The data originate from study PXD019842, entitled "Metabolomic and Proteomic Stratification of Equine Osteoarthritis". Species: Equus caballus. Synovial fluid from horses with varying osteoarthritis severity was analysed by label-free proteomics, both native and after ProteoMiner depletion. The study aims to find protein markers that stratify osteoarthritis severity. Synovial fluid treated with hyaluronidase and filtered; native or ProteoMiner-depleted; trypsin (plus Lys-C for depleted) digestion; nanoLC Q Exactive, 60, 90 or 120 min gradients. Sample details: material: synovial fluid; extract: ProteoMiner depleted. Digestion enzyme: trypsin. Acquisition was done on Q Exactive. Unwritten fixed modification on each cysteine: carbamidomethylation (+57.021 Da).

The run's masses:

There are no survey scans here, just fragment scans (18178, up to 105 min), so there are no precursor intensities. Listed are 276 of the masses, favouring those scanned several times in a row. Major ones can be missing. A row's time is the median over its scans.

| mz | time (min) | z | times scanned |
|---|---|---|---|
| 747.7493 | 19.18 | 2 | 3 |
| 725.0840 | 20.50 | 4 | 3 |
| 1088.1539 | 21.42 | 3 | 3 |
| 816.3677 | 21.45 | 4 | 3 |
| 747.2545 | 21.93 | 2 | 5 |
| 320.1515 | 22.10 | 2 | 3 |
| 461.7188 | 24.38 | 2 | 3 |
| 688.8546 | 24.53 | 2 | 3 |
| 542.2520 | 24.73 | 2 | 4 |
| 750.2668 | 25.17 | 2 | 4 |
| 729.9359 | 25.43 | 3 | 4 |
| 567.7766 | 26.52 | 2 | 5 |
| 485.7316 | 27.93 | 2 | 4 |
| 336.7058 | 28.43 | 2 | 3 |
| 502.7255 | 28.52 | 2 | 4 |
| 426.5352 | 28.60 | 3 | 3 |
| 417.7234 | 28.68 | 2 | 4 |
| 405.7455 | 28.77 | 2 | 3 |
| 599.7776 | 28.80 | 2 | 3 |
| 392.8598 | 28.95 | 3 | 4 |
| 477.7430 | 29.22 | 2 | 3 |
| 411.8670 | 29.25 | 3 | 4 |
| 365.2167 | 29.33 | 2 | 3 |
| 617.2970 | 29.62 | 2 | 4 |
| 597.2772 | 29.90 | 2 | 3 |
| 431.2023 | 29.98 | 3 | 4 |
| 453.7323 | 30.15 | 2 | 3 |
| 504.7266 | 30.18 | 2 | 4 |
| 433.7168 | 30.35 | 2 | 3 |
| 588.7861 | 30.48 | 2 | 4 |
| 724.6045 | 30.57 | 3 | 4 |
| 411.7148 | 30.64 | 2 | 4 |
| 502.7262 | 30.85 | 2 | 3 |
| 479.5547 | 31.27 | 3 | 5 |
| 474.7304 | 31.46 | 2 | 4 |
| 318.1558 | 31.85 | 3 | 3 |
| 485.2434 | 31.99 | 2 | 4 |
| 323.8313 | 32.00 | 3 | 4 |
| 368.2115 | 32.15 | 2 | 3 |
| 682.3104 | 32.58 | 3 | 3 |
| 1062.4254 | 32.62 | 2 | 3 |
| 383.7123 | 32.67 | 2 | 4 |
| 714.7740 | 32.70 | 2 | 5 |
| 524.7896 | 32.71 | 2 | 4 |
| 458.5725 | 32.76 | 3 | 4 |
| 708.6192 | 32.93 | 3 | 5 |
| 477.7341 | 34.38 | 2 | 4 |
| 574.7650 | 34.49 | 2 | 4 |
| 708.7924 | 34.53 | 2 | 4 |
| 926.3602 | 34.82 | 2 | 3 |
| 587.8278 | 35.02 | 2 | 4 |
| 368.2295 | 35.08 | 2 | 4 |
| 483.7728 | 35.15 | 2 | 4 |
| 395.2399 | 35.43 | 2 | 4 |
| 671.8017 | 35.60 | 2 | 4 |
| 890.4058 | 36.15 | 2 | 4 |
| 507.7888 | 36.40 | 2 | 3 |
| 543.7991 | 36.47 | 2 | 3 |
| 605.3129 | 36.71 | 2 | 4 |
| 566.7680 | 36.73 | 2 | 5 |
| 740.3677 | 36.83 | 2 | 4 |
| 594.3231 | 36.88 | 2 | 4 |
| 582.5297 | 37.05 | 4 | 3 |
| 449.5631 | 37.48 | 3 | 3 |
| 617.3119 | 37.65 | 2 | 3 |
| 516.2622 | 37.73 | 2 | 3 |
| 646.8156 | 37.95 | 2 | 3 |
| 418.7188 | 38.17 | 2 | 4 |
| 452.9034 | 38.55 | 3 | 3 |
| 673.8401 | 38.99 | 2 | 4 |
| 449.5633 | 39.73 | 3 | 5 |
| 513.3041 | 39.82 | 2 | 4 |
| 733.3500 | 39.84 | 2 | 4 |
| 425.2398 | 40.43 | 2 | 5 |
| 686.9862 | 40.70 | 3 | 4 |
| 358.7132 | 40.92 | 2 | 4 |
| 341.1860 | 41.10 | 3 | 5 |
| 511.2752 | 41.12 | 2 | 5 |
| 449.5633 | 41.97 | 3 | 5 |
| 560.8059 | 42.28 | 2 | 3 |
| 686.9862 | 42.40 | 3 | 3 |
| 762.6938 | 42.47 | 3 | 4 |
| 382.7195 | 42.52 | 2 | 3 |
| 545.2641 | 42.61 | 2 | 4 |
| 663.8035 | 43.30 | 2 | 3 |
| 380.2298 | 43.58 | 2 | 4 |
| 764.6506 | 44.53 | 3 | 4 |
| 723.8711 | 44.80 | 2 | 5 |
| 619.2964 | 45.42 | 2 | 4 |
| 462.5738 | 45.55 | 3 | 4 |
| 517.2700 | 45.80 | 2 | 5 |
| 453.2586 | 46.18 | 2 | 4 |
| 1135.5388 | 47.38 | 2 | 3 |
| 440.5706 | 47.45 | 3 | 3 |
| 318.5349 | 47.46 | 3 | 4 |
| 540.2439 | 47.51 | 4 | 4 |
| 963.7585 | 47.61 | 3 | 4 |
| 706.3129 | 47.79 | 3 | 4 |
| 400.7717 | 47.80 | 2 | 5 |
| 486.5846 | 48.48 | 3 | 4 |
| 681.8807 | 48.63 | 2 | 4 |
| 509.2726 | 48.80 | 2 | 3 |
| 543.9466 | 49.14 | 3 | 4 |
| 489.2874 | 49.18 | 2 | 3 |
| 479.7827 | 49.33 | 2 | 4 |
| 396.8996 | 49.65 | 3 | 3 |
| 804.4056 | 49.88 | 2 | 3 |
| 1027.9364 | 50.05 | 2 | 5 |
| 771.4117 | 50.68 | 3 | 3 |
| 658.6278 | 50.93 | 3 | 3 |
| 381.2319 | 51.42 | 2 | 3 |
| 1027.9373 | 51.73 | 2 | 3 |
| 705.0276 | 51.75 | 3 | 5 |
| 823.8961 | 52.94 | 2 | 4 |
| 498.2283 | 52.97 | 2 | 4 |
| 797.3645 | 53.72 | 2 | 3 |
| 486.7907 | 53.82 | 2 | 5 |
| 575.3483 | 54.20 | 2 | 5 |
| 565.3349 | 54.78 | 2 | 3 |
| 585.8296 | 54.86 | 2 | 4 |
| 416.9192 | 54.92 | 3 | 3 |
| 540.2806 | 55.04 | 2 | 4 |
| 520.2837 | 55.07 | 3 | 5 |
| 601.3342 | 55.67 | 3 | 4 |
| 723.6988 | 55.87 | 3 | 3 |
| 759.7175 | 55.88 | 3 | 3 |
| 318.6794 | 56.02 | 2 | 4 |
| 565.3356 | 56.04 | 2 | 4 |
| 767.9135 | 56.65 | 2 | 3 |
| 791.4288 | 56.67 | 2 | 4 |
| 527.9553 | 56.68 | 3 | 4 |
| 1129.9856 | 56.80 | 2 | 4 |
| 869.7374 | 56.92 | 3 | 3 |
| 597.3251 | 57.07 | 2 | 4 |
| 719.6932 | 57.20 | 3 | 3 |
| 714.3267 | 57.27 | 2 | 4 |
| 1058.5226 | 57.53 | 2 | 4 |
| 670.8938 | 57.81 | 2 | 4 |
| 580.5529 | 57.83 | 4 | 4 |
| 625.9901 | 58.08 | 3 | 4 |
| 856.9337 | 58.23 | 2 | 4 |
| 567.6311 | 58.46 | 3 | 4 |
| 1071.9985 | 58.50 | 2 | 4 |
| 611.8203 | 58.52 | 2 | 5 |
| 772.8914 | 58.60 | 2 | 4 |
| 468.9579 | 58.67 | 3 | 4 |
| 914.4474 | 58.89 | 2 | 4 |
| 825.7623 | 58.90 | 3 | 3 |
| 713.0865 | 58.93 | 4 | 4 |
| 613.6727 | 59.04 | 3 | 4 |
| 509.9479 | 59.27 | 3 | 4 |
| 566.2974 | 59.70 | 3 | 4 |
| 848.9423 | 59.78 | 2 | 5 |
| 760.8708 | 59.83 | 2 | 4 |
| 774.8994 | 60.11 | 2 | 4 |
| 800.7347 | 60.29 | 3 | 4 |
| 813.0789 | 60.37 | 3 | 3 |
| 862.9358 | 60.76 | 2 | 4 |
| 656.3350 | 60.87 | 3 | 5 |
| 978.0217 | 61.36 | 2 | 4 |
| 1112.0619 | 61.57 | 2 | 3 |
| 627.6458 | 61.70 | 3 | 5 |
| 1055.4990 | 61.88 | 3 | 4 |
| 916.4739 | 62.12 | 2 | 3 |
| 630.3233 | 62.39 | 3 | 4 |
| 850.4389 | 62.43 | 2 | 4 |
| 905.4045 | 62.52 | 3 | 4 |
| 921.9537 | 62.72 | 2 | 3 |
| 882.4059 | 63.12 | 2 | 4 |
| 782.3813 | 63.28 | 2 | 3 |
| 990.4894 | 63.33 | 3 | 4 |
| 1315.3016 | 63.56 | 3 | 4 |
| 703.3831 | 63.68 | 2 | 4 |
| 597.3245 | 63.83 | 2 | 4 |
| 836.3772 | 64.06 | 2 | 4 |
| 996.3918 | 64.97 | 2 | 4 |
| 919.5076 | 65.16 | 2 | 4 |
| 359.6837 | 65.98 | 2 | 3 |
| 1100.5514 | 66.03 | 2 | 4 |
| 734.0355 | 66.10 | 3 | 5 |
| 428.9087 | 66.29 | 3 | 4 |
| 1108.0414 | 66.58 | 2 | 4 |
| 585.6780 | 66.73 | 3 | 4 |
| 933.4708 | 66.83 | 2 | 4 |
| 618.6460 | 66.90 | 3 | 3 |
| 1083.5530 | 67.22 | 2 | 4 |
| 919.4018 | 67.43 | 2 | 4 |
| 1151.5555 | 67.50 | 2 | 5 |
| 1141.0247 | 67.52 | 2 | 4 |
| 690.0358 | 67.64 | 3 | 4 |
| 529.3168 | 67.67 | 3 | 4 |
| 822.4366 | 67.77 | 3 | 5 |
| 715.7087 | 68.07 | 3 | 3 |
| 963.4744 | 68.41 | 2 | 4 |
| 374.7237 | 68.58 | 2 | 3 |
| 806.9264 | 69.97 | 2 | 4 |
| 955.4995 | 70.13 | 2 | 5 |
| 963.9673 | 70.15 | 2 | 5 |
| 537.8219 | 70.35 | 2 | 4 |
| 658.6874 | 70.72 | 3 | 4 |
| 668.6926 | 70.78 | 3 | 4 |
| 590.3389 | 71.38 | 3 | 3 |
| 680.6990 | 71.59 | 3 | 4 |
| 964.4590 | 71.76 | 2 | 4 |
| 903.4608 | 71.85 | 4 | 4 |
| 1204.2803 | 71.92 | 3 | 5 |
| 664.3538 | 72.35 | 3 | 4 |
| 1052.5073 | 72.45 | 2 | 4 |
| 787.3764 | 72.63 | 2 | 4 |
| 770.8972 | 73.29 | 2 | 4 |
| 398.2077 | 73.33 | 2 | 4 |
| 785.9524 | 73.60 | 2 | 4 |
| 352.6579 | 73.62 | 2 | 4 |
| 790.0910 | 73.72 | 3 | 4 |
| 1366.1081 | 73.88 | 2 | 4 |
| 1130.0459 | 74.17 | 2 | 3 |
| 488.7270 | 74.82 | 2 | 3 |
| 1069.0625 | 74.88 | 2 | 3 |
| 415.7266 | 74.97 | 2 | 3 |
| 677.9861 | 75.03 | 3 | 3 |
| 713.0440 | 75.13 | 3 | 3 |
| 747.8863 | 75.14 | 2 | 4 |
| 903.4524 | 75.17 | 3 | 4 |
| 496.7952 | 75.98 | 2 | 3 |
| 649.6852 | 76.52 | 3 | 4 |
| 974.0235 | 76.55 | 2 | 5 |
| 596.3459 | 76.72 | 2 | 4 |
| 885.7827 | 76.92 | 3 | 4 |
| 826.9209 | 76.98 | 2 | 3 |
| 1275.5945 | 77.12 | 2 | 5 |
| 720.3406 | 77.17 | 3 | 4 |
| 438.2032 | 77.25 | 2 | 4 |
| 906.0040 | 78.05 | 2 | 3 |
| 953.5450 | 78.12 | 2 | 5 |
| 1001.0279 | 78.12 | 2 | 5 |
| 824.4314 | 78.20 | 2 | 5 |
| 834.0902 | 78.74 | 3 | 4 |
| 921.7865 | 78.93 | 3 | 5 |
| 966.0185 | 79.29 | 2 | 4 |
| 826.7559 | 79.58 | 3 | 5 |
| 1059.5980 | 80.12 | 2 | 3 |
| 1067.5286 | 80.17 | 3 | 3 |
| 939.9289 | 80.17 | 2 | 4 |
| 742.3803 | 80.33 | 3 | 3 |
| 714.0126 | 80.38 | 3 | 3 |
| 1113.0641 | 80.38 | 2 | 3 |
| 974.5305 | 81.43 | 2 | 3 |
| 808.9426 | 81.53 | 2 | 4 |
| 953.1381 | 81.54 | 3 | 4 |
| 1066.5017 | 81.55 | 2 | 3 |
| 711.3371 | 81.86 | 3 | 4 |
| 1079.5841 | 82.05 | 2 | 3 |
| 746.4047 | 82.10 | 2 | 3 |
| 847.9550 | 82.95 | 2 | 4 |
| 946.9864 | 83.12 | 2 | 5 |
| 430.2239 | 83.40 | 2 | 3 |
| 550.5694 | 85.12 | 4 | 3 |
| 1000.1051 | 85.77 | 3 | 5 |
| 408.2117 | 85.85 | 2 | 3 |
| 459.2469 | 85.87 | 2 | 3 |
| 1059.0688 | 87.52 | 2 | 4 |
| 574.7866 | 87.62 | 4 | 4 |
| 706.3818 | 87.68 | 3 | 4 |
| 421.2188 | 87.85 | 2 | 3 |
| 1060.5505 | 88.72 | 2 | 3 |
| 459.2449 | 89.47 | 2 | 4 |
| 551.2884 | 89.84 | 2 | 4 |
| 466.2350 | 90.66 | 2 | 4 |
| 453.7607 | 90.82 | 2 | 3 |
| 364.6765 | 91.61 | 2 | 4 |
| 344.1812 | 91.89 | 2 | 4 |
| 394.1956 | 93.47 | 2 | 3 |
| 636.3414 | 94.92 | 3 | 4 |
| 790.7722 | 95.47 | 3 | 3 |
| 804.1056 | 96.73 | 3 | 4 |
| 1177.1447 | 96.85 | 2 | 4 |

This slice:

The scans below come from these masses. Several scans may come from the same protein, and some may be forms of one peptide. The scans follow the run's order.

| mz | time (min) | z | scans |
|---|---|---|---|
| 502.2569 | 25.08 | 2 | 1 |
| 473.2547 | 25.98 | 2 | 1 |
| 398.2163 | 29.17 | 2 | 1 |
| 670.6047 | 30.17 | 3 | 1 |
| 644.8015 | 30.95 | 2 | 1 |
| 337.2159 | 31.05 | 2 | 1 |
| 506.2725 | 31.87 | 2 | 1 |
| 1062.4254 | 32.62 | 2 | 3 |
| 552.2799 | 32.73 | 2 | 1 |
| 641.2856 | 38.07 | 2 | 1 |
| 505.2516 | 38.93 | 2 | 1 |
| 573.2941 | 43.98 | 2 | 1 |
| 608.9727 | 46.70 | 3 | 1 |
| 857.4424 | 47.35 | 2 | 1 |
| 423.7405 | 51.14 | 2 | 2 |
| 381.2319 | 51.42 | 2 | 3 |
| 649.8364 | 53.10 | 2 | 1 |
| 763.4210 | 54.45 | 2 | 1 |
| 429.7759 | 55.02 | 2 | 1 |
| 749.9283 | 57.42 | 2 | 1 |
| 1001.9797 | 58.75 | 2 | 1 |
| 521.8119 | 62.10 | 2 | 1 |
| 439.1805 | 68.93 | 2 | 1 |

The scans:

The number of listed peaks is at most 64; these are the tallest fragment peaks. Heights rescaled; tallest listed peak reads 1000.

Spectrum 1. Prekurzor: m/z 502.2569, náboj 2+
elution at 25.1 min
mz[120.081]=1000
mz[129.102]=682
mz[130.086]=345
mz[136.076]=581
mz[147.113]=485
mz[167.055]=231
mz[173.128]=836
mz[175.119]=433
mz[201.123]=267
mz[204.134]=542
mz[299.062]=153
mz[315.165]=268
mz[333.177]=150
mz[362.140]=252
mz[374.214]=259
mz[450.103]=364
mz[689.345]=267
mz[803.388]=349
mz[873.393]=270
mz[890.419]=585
Leading candidate: ISNGGLEEGK
P(correct): 0.99
Peak identities: 173.128 [a2+]; 129.102 [y1-H2O+]; 890.419 [y9+]; 204.134 [y2+]; 147.113 [y1+]; 803.388 [y8+]; 130.086 [y1-NH3+]; 873.393 [y9-NH3+]; 315.165 [b3+]; 201.123 [b2+]; 689.345 [y7+]; 333.177 [y3+]

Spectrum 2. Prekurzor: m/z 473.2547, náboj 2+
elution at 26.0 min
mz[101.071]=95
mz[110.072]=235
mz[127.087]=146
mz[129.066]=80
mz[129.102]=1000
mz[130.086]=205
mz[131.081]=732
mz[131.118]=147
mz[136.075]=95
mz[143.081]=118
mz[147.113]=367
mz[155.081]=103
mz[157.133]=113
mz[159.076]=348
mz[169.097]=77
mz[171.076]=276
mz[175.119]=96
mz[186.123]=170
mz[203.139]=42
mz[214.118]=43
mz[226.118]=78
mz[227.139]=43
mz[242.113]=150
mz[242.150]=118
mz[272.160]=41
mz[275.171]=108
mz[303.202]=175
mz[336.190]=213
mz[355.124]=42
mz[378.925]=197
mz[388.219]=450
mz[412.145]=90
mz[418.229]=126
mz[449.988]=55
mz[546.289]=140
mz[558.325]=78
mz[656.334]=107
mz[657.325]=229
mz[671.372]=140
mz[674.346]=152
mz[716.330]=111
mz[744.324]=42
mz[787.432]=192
Leading candidate: SALQQDGVK
P(correct): 0.99
Peak identities: 129.102 [y1-H2O+]; 131.081 [a2+]; 147.113 [y1+]; 159.076 [b2+]; 657.325 [y6-NH3+]; 130.086 [y1-NH3+]; 787.432 [y7+]; 303.202 [y3+]; 674.346 [y6+]; 546.289 [y5+]; 418.229 [y4+]; 656.334 [y6-H2O+]; 101.071 [imm Q]; 272.160 [b3+]

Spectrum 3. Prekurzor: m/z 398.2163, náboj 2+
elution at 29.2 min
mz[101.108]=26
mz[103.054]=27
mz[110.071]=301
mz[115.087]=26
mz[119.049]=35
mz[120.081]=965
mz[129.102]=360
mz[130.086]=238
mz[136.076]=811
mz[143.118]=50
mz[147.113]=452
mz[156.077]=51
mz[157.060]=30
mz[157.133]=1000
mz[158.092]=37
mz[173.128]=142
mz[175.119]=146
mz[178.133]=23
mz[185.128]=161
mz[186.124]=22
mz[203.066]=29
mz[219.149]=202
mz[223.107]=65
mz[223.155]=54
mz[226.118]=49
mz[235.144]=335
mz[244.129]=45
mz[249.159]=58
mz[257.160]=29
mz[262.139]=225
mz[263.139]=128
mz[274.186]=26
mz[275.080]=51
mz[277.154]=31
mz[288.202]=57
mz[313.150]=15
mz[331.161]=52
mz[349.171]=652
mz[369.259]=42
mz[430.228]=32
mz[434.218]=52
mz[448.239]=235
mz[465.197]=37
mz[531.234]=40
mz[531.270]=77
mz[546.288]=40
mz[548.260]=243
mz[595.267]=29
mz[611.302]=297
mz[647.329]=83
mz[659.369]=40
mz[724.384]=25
Leading candidate: ALYVSDK
P(correct): 0.99
Peak identities: 157.133 [a2+]; 136.076 [imm Y]; 349.171 [y3+]; 147.113 [y1+]; 129.102 [y1-H2O+]; 235.144 [internal YV-CO]; 611.302 [y5+]; 130.086 [y1-NH3+]; 448.239 [y4+]; 262.139 [y2+]; 185.128 [b2+]; 263.139 [internal YV]; 249.159 [internal LY-CO]; 331.161 [y3-H2O+]; 244.129 [y2-H2O+]; 465.197 [internal YVSD]; 430.228 [y4-H2O+]; 277.154 [internal LY]; 203.066 [internal SD]; 101.108 [imm K]; 724.384 [y6+]

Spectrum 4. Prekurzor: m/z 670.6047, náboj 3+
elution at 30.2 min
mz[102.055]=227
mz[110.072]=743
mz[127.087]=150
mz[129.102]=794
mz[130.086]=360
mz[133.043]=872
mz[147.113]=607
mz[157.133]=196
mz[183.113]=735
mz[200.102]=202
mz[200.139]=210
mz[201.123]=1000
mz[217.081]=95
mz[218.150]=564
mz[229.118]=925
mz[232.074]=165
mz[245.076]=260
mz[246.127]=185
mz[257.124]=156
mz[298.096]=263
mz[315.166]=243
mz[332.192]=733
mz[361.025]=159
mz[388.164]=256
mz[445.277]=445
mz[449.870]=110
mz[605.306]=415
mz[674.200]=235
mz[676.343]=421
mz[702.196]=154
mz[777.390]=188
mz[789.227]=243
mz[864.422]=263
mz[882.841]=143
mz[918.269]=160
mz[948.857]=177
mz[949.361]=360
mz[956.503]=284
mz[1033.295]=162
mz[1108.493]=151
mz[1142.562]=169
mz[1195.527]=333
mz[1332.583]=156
Leading candidate: LDECCHSEDSTACLNAK
P(correct): 0.99
Peak identities: 201.123 [a2+]; 229.118 [b2+]; 133.043 [imm C(cam)]; 129.102 [y1-H2O+]; 110.072 [imm H]; 332.192 [y3+]; 147.113 [y1+]; 218.150 [y2+]; 445.277 [y4+]; 676.343 [y6+]; 605.306 [y5+]; 130.086 [y1-NH3+]; 949.361 [y16++ iso1]; 1195.527 [y11+]; 864.422 [y8+]; 298.096 [internal CH]; 245.076 [internal DE]; 388.164 [internal CLN]; 315.166 [y3-NH3+]; 102.055 [imm E]; 200.139 [y2-H2O+]; 777.390 [y7+]; 948.857 [y16++]; 232.074 [internal AC]; 1332.583 [y12+]; 1108.493 [y10+]; 882.841 [y15-NH3++]; 217.081 [internal SE]

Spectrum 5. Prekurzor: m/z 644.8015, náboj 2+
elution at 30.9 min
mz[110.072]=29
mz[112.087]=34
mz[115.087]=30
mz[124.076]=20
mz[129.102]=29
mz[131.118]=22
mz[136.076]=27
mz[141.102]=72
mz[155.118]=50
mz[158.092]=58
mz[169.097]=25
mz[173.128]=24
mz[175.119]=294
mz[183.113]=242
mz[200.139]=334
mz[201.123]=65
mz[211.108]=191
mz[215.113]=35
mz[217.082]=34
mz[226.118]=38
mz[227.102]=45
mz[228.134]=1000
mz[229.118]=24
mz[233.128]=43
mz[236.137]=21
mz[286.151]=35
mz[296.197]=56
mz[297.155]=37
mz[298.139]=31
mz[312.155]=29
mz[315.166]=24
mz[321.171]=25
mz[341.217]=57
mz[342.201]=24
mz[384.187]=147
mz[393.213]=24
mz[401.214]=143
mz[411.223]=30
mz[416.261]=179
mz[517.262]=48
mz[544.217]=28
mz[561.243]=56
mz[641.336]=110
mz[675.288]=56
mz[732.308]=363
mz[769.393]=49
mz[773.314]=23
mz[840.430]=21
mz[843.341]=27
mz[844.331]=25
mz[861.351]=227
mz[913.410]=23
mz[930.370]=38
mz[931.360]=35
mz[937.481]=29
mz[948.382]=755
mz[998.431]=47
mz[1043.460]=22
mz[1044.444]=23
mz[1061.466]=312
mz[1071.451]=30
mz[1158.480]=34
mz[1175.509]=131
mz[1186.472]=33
Leading candidate: INISEGNCPER
P(correct): 0.99
Peak identities: 228.134 [b2+]; 948.382 [y8+]; 732.308 [y6+]; 200.139 [a2+]; 1061.466 [y9+]; 175.119 [y1+]; 183.113 [internal IS-H2O]; 861.351 [y7+]; 211.108 [b2-NH3+]; 384.187 [y3-NH3+]; 401.214 [y3+]; 1175.509 [y10+]; 201.123 [internal IS]; 158.092 [y1-NH3+]; 341.217 [b3+]; 561.243 [y4+]; 675.288 [y5+]; 227.102 [internal PE]; 930.370 [y8-H2O+]; 297.155 [internal NIS-H2O]; 286.151 [y2-H2O+]; 931.360 [y8-NH3+]; 217.082 [internal SE]; 112.087 [imm R-NH3]; 1158.480 [y10-NH3+]; 411.223 [b4-NH3+]; 544.217 [y4-NH3+]; 843.341 [y7-H2O+]; 844.331 [y7-NH3+]; 173.128 [internal IS-CO]; 315.166 [internal NIS]; 1044.444 [y9-NH3+]; 1043.460 [y9-H2O+]

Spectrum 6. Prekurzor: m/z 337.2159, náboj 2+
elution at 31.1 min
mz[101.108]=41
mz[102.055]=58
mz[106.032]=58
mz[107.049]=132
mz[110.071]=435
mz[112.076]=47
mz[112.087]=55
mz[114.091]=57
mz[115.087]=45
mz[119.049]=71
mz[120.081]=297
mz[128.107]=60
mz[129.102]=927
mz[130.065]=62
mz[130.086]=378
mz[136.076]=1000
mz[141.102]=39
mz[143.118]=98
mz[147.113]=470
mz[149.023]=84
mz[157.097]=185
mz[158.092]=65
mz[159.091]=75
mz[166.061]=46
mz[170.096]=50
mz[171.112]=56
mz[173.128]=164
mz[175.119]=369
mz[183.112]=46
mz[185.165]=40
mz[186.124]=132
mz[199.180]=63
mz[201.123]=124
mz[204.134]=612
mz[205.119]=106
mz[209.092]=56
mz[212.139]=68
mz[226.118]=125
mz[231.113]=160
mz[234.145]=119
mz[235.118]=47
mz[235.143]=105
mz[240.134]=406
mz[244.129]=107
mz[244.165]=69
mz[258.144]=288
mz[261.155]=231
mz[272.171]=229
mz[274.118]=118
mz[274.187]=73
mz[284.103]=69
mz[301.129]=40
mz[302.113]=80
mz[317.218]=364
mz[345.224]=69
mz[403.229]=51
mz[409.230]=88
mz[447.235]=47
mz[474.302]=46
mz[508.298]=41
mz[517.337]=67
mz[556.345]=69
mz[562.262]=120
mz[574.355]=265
Leading candidate: VGSIIGK
P(correct): 0.98
Peak identities: 129.102 [a2+]; 204.134 [y2+]; 147.113 [y1+]; 240.134 [internal GSI-H2O]; 130.086 [y1-NH3+]; 317.218 [y3+]; 258.144 [internal GSI]; 574.355 [y6+]; 157.097 [b2+]; 186.124 [y2-H2O+]; 226.118 [b3-H2O+]; 244.129 [b3+]; 556.345 [y6-H2O+]; 517.337 [y5+]; 101.108 [imm K]

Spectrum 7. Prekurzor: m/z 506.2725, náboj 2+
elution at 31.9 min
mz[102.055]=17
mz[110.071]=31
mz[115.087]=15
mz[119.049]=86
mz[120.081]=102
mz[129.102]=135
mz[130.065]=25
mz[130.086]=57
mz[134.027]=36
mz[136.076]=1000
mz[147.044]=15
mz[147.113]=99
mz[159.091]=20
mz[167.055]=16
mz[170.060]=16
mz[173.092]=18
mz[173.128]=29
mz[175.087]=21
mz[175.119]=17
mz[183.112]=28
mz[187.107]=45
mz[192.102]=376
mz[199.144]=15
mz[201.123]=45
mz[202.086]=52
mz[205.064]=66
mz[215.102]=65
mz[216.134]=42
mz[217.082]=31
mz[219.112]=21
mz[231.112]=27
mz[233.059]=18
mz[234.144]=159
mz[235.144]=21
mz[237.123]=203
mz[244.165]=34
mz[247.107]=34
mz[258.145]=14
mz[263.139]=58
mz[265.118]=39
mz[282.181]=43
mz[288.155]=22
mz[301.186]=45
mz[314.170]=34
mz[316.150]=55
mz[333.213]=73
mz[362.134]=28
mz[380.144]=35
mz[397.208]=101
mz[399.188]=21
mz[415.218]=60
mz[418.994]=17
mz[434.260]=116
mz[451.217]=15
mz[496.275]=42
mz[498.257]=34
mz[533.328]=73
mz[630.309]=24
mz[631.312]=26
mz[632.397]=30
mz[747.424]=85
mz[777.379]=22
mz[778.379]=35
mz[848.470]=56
Leading candidate: YTDVVTVSK
P(correct): 0.99
Peak identities: 136.076 [imm Y]; 237.123 [a2+]; 234.144 [y2+]; 129.102 [y1-H2O+]; 434.260 [y4+]; 147.113 [y1+]; 747.424 [y7+]; 333.213 [y3+]; 533.328 [y5+]; 215.102 [internal DV]; 415.218 [internal TDVV]; 130.086 [y1-NH3+]; 848.470 [y8+]; 316.150 [internal TDV]; 201.123 [internal VT]; 187.107 [internal VS]; 216.134 [y2-H2O+]; 265.118 [b2+]; 380.144 [b3+]; 247.107 [b2-H2O+]; 314.170 [internal DVV]; 217.082 [internal TD]; 632.397 [y6+]; 173.128 [internal VT-CO]; 183.112 [internal VT-H2O]; 362.134 [b3-H2O+]; 288.155 [internal TVS]; 199.144 [internal VV]

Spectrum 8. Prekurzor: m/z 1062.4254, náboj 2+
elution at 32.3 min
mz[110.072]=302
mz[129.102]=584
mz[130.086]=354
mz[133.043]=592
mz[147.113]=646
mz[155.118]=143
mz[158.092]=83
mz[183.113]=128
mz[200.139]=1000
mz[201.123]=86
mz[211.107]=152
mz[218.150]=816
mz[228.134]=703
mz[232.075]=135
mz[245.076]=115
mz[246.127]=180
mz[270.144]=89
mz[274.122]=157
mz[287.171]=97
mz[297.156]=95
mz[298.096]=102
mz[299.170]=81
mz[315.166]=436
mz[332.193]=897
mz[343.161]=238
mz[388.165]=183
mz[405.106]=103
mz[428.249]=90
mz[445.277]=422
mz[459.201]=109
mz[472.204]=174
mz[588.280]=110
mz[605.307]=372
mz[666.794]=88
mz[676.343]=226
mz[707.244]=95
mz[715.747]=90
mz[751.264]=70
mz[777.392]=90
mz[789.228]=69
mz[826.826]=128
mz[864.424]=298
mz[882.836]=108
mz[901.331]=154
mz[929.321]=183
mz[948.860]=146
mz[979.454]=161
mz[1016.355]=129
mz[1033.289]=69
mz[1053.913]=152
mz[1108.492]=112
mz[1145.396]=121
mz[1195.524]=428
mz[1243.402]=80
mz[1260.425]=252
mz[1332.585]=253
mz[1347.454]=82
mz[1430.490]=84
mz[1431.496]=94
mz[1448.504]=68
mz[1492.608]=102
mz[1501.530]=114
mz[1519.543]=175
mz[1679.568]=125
Compared with scan 4, this peptide measures about 114.04 Da heavier. The peaks in common include scan 4's y5+, y6+, y7+, y8+, y10+, y11+, y12+ and y16++. Moved by the same mass: that scan's b2+ to 343.161 (b3+ here).
Leading candidate: NLDECCHSEDSTACLNAK
P(correct): 0.99
Peak identities: 200.139 [a2+]; 332.193 [y3+]; 218.150 [y2+]; 228.134 [b2+]; 147.113 [y1+]; 133.043 [imm C(cam)]; 129.102 [y1-H2O+]; 315.166 [a3+]; 1195.524 [y11+]; 445.277 [y4+]; 605.307 [y5+]; 130.086 [y1-NH3+]; 110.072 [imm H]; 864.424 [y8+]; 1332.585 [y12+]; 1260.425 [b10+]; 343.161 [b3+]; 676.343 [y6+]; 388.165 [internal CLN]; 929.321 [b7+]; 246.127 [internal CL-CO]; 1519.543 [b13+]; 472.204 [b4+]; 979.454 [y9+]; 274.122 [internal CL]; 901.331 [a7+]; 1053.913 [p-NH3++]; 211.107 [b2-NH3+]; 948.860 [y16++]; 232.075 [internal AC]; 1016.355 [b8+]; 826.826 [y14++]; 1679.568 [b14+]; 1145.396 [b9+]; 245.076 [internal DE]; 1501.530 [b13-H2O+]; 1108.492 [y10+]; 588.280 [y5-NH3+]; 459.201 [internal ACLN]; 882.836 [y15-NH3++]; 405.106 [internal DEC]; 1492.608 [y13+]; 298.096 [internal CH]; 1431.496 [b12-H2O+ iso1]; 715.747 [b12-H2O++]; 428.249 [y4-NH3+]; 777.392 [y7+]; 666.794 [y12++]; 201.123 [y2-NH3+]; 1430.490 [b12-H2O+]; 1347.454 [b11+]; 299.170 [internal LNA]; 1243.402 [b10-NH3+]; 751.264 [b13-H2O++]; 1448.504 [b12+]

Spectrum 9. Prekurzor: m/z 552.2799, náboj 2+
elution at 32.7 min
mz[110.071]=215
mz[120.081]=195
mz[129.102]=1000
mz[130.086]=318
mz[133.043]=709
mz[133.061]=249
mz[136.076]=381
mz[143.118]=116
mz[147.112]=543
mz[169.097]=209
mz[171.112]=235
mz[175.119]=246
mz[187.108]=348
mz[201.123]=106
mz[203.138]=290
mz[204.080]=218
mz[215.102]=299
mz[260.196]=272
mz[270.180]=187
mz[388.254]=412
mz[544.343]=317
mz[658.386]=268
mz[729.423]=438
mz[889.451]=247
Leading candidate: VDCANGVGALK
P(correct): 0.99
Peak identities: 129.102 [y1-H2O+]; 133.043 [imm C(cam)]; 147.112 [y1+]; 729.423 [y8+]; 388.254 [y4+]; 187.108 [a2+]; 130.086 [y1-NH3+]; 544.343 [y6+]; 215.102 [b2+]; 260.196 [y2+]; 658.386 [y7+]; 889.451 [y9+]

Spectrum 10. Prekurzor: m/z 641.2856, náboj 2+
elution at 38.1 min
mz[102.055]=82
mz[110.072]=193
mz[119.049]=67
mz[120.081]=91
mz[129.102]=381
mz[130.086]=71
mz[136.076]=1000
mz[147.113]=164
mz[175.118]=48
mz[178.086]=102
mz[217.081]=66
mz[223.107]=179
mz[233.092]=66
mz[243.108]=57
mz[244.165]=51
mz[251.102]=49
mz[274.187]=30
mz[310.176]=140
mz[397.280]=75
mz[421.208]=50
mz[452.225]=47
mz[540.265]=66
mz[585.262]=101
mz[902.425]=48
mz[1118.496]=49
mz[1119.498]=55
Leading candidate: YSENTFTEYK
P(correct): 0.99
Peak identities: 136.076 [imm Y]; 129.102 [y1-H2O+]; 223.107 [a2+]; 147.113 [y1+]; 310.176 [y2+]; 120.081 [imm F]; 102.055 [imm E]; 130.086 [y1-NH3+]; 233.092 [b2-H2O+]; 540.265 [y4+]; 217.081 [internal SE]; 1119.498 [y9+ iso1]; 421.208 [y3-H2O+]; 251.102 [b2+]; 1118.496 [y9+]; 902.425 [y7+]

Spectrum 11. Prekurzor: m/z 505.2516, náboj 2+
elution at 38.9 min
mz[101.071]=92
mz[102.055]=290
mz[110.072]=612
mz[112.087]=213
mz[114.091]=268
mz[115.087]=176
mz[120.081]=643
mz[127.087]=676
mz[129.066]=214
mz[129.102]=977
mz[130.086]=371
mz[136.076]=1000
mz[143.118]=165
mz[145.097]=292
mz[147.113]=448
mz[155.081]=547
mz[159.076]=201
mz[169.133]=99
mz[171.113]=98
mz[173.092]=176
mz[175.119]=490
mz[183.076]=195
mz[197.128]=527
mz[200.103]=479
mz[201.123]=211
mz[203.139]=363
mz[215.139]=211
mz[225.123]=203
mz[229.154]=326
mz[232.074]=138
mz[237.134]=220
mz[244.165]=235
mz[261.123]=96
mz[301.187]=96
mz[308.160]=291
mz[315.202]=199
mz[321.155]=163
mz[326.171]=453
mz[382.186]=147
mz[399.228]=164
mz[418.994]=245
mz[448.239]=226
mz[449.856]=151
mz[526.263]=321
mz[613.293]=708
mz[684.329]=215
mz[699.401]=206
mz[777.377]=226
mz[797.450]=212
Leading candidate: [Gln->pyro-Glu]-QITASSTYR
P(correct): 0.99
Peak identities: 136.076 [imm Y]; 613.293 [y5+]; 197.128 [a2+]; 175.119 [y1+]; 326.171 [b3+]; 526.263 [y4+]; 308.160 [b3-H2O+]; 684.329 [y6+]; 112.087 [imm R-NH3]; 225.123 [b2+]; 321.155 [y2-NH3+]; 101.071 [imm Q]

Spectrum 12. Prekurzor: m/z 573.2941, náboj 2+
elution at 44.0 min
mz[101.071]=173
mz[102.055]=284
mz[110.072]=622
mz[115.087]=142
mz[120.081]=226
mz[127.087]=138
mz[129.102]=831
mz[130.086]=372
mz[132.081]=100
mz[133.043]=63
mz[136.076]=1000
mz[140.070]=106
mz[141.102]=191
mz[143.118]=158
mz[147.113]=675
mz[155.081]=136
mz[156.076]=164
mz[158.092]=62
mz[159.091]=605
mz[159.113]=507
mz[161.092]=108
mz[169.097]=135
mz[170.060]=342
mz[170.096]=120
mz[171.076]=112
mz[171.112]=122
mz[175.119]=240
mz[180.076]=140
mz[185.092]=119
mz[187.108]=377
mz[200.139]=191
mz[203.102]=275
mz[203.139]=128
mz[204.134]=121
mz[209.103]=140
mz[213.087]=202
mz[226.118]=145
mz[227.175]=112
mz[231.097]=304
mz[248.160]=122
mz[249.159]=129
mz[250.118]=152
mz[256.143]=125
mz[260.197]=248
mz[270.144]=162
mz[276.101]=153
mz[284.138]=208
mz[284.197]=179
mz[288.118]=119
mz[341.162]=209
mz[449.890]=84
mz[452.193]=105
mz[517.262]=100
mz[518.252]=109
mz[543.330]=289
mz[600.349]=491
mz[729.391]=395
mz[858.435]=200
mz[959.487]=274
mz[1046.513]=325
Leading candidate: VSTEEGPWLK
P(correct): 0.99
Peak identities: 129.102 [y1-H2O+]; 147.113 [y1+]; 159.091 [imm W]; 159.113 [a2+]; 600.349 [y5+]; 729.391 [y6+]; 187.108 [b2+]; 130.086 [y1-NH3+]; 1046.513 [y9+]; 543.330 [y4+]; 102.055 [imm E]; 959.487 [y8+]; 260.197 [y2+]; 341.162 [internal GPW]; 858.435 [y7+]; 270.144 [b3-H2O+]; 169.097 [b2-H2O+]

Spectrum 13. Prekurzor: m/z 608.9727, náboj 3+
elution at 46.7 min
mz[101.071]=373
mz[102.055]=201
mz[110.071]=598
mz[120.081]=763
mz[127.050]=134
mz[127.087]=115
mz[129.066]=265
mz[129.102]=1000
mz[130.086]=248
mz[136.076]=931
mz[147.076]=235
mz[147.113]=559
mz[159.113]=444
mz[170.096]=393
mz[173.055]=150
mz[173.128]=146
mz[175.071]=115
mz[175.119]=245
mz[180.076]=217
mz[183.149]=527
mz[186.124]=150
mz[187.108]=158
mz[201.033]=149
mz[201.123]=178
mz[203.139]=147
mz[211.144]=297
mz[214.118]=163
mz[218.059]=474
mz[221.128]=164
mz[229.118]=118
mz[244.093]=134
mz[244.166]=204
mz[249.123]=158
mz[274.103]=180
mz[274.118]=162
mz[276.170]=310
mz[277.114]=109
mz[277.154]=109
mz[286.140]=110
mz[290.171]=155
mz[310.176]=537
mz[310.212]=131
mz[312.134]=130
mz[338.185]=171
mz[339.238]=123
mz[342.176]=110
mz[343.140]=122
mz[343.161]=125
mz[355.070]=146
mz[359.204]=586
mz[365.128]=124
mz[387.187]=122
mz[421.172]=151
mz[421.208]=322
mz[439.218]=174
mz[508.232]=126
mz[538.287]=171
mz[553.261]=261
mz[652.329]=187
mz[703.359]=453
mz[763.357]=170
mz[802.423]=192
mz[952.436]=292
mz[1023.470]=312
Leading candidate: GCFKPIVAGDQNVEYK
P(correct): 0.99
Peak identities: 129.102 [y1-H2O+]; 136.076 [imm Y]; 120.081 [imm F]; 147.113 [y1+]; 310.176 [y2+]; 218.059 [b2+]; 703.359 [b6+]; 101.071 [imm Q]; 421.208 [y3-H2O+]; 1023.470 [y9+]; 952.436 [y8+]; 553.261 [y10-NH3++]; 130.086 [y1-NH3+]; 147.076 [y2-NH3++]; 102.055 [imm E]; 802.423 [b7+]; 652.329 [y5+]; 439.218 [y3+]; 538.287 [y4+]; 763.357 [y6-NH3+]; 244.093 [internal AGD]; 310.212 [internal PIV]; 343.161 [internal NVE]; 365.128 [b3+]; 339.238 [internal KPI]; 342.176 [internal QNV]

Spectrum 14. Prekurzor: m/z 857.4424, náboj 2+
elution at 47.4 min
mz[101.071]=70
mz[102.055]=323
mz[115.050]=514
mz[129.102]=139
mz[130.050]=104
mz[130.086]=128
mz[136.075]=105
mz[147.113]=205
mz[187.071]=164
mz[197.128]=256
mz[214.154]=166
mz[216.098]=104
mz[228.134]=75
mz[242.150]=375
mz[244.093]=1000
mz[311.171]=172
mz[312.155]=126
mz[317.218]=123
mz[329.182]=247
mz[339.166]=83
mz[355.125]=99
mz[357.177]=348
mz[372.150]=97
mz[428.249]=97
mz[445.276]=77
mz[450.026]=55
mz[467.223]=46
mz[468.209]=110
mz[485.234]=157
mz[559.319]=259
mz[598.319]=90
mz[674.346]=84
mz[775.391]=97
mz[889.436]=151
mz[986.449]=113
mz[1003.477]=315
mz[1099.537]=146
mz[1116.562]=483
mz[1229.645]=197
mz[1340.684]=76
Leading candidate: GGEIQILNNTDNQGIK
P(correct): 0.99
Peak identities: 244.093 [b3+]; 115.050 [b2+]; 1116.562 [y10+]; 242.150 [internal IQ]; 357.177 [b4+]; 102.055 [imm E]; 1003.477 [y9+]; 559.319 [y5+]; 329.182 [a4+]; 147.113 [y1+]; 1229.645 [y11+]; 214.154 [internal IQ-CO]; 187.071 [internal GE]; 485.234 [b5+]; 889.436 [y8+]; 1099.537 [y10-NH3+]; 129.102 [y1-H2O+]; 130.086 [y1-NH3+]; 317.218 [y3+]; 986.449 [y9-NH3+]; 468.209 [b5-NH3+]; 216.098 [a3+]; 428.249 [y4-NH3+]; 775.391 [y7+]; 598.319 [b6+]; 674.346 [y6+]; 339.166 [b4-H2O+]; 445.276 [y4+]; 1340.684 [y12-NH3+]; 228.134 [internal LN]; 101.071 [imm Q]; 467.223 [b5-H2O+]

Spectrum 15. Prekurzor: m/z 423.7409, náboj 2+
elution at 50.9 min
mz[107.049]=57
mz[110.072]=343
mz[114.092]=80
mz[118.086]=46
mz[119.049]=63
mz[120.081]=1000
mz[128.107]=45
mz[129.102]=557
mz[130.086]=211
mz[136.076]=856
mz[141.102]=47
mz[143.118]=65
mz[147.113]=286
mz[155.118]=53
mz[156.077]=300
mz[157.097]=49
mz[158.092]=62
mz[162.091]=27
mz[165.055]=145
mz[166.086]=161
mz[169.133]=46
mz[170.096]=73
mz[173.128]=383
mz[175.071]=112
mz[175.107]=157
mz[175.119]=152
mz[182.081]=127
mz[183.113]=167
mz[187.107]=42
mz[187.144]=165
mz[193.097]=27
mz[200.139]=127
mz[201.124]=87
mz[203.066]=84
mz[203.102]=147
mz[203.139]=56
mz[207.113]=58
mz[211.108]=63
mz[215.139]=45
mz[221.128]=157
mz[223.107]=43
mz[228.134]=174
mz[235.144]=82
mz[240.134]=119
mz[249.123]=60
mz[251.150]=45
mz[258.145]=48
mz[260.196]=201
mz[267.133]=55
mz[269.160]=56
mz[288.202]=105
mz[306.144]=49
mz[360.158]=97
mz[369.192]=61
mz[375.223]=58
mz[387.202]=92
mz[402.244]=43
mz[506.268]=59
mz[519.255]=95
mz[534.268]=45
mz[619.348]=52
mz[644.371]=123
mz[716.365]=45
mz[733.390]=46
Leading candidate: LNLMDIK
P(correct): 0.99
Peak identities: 129.102 [y1-H2O+]; 147.113 [y1+]; 130.086 [y1-NH3+]; 260.196 [y2+]; 228.134 [b2+]; 200.139 [a2+]; 211.108 [b2-NH3+]; 506.268 [y4+]; 375.223 [y3+]; 619.348 [y5+]; 733.390 [y6+]; 716.365 [y6-NH3+]

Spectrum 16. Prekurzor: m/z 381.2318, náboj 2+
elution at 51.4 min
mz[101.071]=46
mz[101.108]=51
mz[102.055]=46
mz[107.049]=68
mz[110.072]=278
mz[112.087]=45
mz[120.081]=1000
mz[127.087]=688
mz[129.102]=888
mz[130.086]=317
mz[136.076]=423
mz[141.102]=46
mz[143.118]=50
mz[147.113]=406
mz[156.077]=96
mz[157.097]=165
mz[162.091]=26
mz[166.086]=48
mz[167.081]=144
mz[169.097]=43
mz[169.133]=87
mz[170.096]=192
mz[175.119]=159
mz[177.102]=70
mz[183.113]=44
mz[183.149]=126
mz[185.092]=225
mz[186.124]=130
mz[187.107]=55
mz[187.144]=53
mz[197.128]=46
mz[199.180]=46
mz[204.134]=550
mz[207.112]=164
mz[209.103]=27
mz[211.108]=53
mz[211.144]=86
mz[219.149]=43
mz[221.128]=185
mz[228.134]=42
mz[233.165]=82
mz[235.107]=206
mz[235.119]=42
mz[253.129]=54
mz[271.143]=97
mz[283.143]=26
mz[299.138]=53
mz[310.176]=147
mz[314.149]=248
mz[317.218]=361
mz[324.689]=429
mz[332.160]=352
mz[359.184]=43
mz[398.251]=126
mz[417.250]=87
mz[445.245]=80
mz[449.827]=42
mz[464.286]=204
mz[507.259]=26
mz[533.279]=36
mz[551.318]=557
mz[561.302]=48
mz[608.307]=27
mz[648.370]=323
Leading candidate: LPSFLGK
P(correct): 0.50
Other contenders: IPSFLGK, probability 0.50
Leucine and isoleucine cannot be told apart here.
Peak identities under the best match: 120.081 [imm F]; 129.102 [y1-H2O+]; 551.318 [y5+]; 204.134 [y2+]; 324.689 [y6++]; 147.113 [y1+]; 317.218 [y3+]; 332.160 [internal PSF]; 648.370 [y6+]; 130.086 [y1-NH3+]; 314.149 [internal PSF-H2O]; 185.092 [internal PS]; 235.107 [internal SF]; 464.286 [y4+]; 157.097 [internal PS-CO]; 207.112 [internal SF-CO]; 167.081 [internal PS-H2O]; 186.124 [y2-H2O+]; 183.149 [a2+]; 417.250 [a4+]; 211.144 [b2+]; 445.245 [b4+]; 187.107 [y2-NH3+]; 101.108 [imm K]

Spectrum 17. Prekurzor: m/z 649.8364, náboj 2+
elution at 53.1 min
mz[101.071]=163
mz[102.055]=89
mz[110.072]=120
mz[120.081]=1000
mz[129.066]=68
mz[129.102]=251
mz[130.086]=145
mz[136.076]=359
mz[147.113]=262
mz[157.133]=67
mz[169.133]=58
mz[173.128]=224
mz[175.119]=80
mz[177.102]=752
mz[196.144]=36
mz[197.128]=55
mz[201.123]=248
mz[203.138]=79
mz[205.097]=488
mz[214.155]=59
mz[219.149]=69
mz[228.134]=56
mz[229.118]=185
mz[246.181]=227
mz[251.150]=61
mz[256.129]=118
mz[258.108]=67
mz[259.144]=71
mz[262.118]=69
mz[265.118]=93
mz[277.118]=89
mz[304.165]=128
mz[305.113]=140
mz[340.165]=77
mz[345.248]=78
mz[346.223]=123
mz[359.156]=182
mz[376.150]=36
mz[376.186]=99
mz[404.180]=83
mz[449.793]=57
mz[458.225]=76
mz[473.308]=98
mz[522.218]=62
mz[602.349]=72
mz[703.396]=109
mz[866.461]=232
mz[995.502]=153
Leading candidate: GFVEYTEQVVK
P(correct): 0.99
Peak identities: 120.081 [imm F]; 177.102 [a2+]; 205.097 [b2+]; 136.076 [imm Y]; 147.113 [y1+]; 129.102 [y1-H2O+]; 201.123 [internal VE-CO]; 866.461 [y7+]; 246.181 [y2+]; 229.118 [internal VE]; 359.156 [internal TEQ]; 101.071 [imm Q]; 995.502 [y8+]; 130.086 [y1-NH3+]; 304.165 [b3+]; 703.396 [y6+]; 376.186 [internal FVE]; 473.308 [y4+]; 265.118 [internal YT]; 102.055 [imm E]; 345.248 [y3+]; 458.225 [internal TEQV]; 602.349 [y5+]; 258.108 [internal EQ]; 522.218 [internal YTEQ]; 228.134 [internal QV]

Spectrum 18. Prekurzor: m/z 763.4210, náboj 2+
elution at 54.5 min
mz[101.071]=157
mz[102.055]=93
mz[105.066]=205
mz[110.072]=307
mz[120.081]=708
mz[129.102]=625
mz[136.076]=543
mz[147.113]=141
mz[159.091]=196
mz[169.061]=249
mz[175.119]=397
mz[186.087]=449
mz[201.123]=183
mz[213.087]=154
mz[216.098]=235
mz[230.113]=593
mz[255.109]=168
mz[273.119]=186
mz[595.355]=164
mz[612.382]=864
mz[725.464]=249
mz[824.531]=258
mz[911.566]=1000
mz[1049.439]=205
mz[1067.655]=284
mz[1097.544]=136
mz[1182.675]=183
Leading candidate: GQSADGVSVIPVLQR
P(correct): 0.99
Peak identities: 911.566 [y8+]; 612.382 [y5+]; 186.087 [b2+]; 175.119 [y1+]; 1067.655 [y10+]; 824.531 [y7+]; 725.464 [y6+]; 169.061 [b2-NH3+]; 216.098 [internal QS]; 273.119 [b3+]; 1182.675 [y11+]; 255.109 [b3-H2O+]; 595.355 [y5-NH3+]; 101.071 [imm Q]

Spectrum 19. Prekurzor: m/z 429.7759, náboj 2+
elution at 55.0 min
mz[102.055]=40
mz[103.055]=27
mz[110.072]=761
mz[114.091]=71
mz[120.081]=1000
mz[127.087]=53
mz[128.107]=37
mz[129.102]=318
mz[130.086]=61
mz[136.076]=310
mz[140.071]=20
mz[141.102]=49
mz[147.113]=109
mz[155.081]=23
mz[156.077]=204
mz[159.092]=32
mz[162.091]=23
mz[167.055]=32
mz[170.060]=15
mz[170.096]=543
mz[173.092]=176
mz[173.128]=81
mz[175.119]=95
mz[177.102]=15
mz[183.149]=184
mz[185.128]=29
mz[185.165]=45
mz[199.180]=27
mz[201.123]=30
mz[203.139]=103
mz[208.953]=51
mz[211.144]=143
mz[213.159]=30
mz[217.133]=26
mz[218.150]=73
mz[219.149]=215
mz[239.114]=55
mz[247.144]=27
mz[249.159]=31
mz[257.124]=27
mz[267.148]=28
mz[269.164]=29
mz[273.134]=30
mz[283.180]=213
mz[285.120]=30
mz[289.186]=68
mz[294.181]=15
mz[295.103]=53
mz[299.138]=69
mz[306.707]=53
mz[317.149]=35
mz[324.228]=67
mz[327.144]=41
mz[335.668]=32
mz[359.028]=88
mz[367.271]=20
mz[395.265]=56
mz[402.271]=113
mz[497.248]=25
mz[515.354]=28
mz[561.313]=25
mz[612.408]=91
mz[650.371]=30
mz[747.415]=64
Leading candidate: VFPILAAK
P(correct): 0.95
Peak identities: 120.081 [imm F]; 129.102 [y1-H2O+]; 219.149 [a2+]; 402.271 [y4+]; 147.113 [y1+]; 612.408 [y6+]; 218.150 [y2+]; 289.186 [y3+]; 324.228 [internal PIL]; 130.086 [y1-NH3+]; 395.265 [internal PILA]; 306.707 [y6++]; 201.123 [y2-NH3+]; 515.354 [y5+]; 247.144 [b2+]

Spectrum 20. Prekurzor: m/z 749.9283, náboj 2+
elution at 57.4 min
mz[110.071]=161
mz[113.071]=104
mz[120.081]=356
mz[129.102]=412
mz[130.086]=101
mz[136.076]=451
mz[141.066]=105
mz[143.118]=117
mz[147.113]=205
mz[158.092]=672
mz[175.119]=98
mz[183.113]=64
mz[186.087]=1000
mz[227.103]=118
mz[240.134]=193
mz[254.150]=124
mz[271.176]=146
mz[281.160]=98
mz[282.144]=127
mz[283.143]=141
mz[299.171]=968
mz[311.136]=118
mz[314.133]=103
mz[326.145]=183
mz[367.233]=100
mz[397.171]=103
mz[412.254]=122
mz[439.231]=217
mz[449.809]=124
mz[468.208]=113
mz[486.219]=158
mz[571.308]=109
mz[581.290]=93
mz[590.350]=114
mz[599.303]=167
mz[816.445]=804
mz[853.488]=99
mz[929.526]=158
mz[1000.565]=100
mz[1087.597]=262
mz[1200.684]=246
Leading candidate: NAILSAIPESTALAK
P(correct): 0.99
Peak identities: 186.087 [b2+]; 299.171 [b3+]; 816.445 [y8+]; 158.092 [a2+]; 129.102 [y1-H2O+]; 1087.597 [y11+]; 1200.684 [y12+]; 147.113 [y1+]; 599.303 [internal PESTAL]; 486.219 [internal PESTA]; 929.526 [y9+]; 271.176 [a3+]; 282.144 [b3-NH3+]; 412.254 [b4+]; 227.103 [internal PE]; 590.350 [y6+]; 314.133 [internal PES]; 130.086 [y1-NH3+]; 1000.565 [y10+]; 281.160 [b3-H2O+]

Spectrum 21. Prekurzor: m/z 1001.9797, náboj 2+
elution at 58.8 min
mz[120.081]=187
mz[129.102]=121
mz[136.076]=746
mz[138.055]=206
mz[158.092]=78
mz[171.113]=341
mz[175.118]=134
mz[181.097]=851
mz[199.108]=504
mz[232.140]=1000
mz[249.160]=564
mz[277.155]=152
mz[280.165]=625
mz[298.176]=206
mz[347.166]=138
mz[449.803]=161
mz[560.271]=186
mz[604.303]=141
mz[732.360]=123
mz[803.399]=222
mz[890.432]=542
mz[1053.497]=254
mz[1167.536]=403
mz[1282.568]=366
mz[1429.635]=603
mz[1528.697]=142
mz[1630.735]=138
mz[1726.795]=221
Leading candidate: YIPTVFDNYSAQSAVDGR
P(correct): 0.99
Peak identities: 232.140 [y2+]; 181.097 [internal PT-H2O]; 136.076 [imm Y]; 280.165 [internal PTV-H2O]; 1429.635 [y13+]; 249.160 [a2+]; 890.432 [y9+]; 199.108 [internal PT]; 1167.536 [y11+]; 1282.568 [y12+]; 171.113 [internal AV]; 1053.497 [y10+]; 803.399 [y8+]; 1726.795 [y16+]; 298.176 [internal PTV]; 120.081 [imm F]; 560.271 [internal PTVFD]; 277.155 [b2+]; 1528.697 [y14+]; 604.303 [y6+]; 347.166 [y3+]; 175.118 [y1+]; 732.360 [y7+]; 158.092 [y1-NH3+]

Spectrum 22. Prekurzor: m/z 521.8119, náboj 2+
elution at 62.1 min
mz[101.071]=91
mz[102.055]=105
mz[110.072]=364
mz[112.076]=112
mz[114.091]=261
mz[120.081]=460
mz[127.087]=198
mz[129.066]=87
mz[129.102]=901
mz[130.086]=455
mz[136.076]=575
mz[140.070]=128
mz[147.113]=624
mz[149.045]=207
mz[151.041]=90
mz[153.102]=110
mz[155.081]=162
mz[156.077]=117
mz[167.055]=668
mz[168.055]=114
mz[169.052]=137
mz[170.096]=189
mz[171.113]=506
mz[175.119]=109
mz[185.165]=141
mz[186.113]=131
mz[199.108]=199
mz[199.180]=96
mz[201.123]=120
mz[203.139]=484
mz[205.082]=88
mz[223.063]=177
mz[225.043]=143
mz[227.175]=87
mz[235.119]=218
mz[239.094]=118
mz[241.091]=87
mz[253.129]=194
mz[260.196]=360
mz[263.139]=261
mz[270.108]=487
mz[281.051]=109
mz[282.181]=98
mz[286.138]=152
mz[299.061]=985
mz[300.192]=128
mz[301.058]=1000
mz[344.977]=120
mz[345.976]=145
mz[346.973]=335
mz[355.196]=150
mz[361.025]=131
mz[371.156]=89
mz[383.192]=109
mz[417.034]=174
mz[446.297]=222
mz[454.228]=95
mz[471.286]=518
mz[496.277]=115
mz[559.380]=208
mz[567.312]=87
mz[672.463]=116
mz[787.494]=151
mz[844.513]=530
Leading candidate: TPGDILSVLK
P(correct): 0.99
Peak identities: 129.102 [y1-H2O+]; 147.113 [y1+]; 844.513 [y8+]; 471.286 [y9++]; 171.113 [a2+]; 270.108 [internal PGD]; 130.086 [y1-NH3+]; 260.196 [y2+]; 446.297 [y4+]; 559.380 [y5+]; 199.108 [b2+]; 286.138 [internal GDI]; 787.494 [y7+]; 300.192 [internal LSV]; 672.463 [y6+]; 496.277 [internal PGDIL]; 383.192 [internal PGDI]; 282.181 [internal LSV-H2O]; 371.156 [b4+]

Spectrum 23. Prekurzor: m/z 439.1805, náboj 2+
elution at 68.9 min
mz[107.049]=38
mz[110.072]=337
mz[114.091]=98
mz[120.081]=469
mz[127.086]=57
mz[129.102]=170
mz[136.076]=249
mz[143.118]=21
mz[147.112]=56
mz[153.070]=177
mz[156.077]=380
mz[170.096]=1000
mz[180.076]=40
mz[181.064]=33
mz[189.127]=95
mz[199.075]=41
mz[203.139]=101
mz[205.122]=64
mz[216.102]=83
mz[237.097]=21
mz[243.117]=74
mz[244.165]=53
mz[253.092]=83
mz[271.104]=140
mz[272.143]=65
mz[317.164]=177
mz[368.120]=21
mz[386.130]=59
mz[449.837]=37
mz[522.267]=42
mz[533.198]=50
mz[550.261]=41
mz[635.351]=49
Leading candidate: none found

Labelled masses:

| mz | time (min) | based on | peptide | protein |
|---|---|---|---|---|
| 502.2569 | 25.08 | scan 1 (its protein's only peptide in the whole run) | ISNGGLEEGK | UBA5 (rests on one peptide) |
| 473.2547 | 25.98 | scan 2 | SALQQDGVK | RHOG |
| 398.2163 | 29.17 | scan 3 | ALYVSDK | ALDH1L1 |
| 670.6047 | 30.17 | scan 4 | LDECCHSEDSTACLNAK | Vitamin D-binding protein (F6T0P6) |
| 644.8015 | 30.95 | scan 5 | INISEGNCPER | PCBP2 |
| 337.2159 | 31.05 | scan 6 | VGSIIGK | PCBP2 |
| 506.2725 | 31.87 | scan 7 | YTDVVTVSK | IQGAP2 |
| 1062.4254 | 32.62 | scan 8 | NLDECCHSEDSTACLNAK | Vitamin D-binding protein (F6T0P6) |
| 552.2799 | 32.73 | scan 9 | VDCANGVGALK | PGM3 |
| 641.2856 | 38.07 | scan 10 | YSENTFTEYK | Vitamin D-binding protein (F6T0P6) |
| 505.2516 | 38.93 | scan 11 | [Gln->pyro-Glu]-QITASSTYR | MFGE8 |
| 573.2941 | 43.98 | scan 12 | VSTEEGPWLK | IQGAP2 |
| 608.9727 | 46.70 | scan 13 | GCFKPIVAGDQNVEYK | FHL1 |
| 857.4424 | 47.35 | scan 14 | GGEIQILNNTDNQGIK | IQGAP2 |
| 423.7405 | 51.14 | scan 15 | LNLMDIK | IQGAP2 |
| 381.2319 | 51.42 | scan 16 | LPSFLGK (I or L uncertain) | S100A4 |
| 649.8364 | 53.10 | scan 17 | GFVEYTEQVVK | IPO5 |
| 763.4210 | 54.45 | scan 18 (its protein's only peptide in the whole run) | GQSADGVSVIPVLQR | NUDT5 (rests on one peptide) |
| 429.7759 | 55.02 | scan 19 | VFPILAAK | PDCD6IP |
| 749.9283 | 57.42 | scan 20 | NAILSAIPESTALAK | Interferon-induced very large GTPase 1 (A0A3Q2GUH9) |
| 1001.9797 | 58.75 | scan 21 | YIPTVFDNYSAQSAVDGR | RHOG |
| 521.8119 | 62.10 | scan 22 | TPGDILSVLK | IQGAP2 |
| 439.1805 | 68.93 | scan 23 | no label | - |

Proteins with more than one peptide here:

- Scans 2 and 21: 2 peptides of Rho-related GTP-binding protein RhoG (RHOG, A0A9L0SPL0). These scans cover residues 193-210 and 319-327 of its 352 residues.
- Scans 4, 8 and 10: 3 peptides of Vitamin D-binding protein (GC, F6T0P6). These scans cover residues 385-402 and 424-433 of its 488 residues.
- Scans 5 and 6: 2 peptides of Poly(rC) binding protein 2 (PCBP2, A0A3Q2H8C6). These scans cover residues 25-31 and 47-57 of its 467 residues.
- Scans 7, 12, 14, 15 and 22: 5 peptides of IQ motif containing GTPase activating protein 2 (IQGAP2, F6V6L8). These scans cover residues 551-560, 592-601, 824-830, 856-871 and 1196-1204 of its 1574 residues.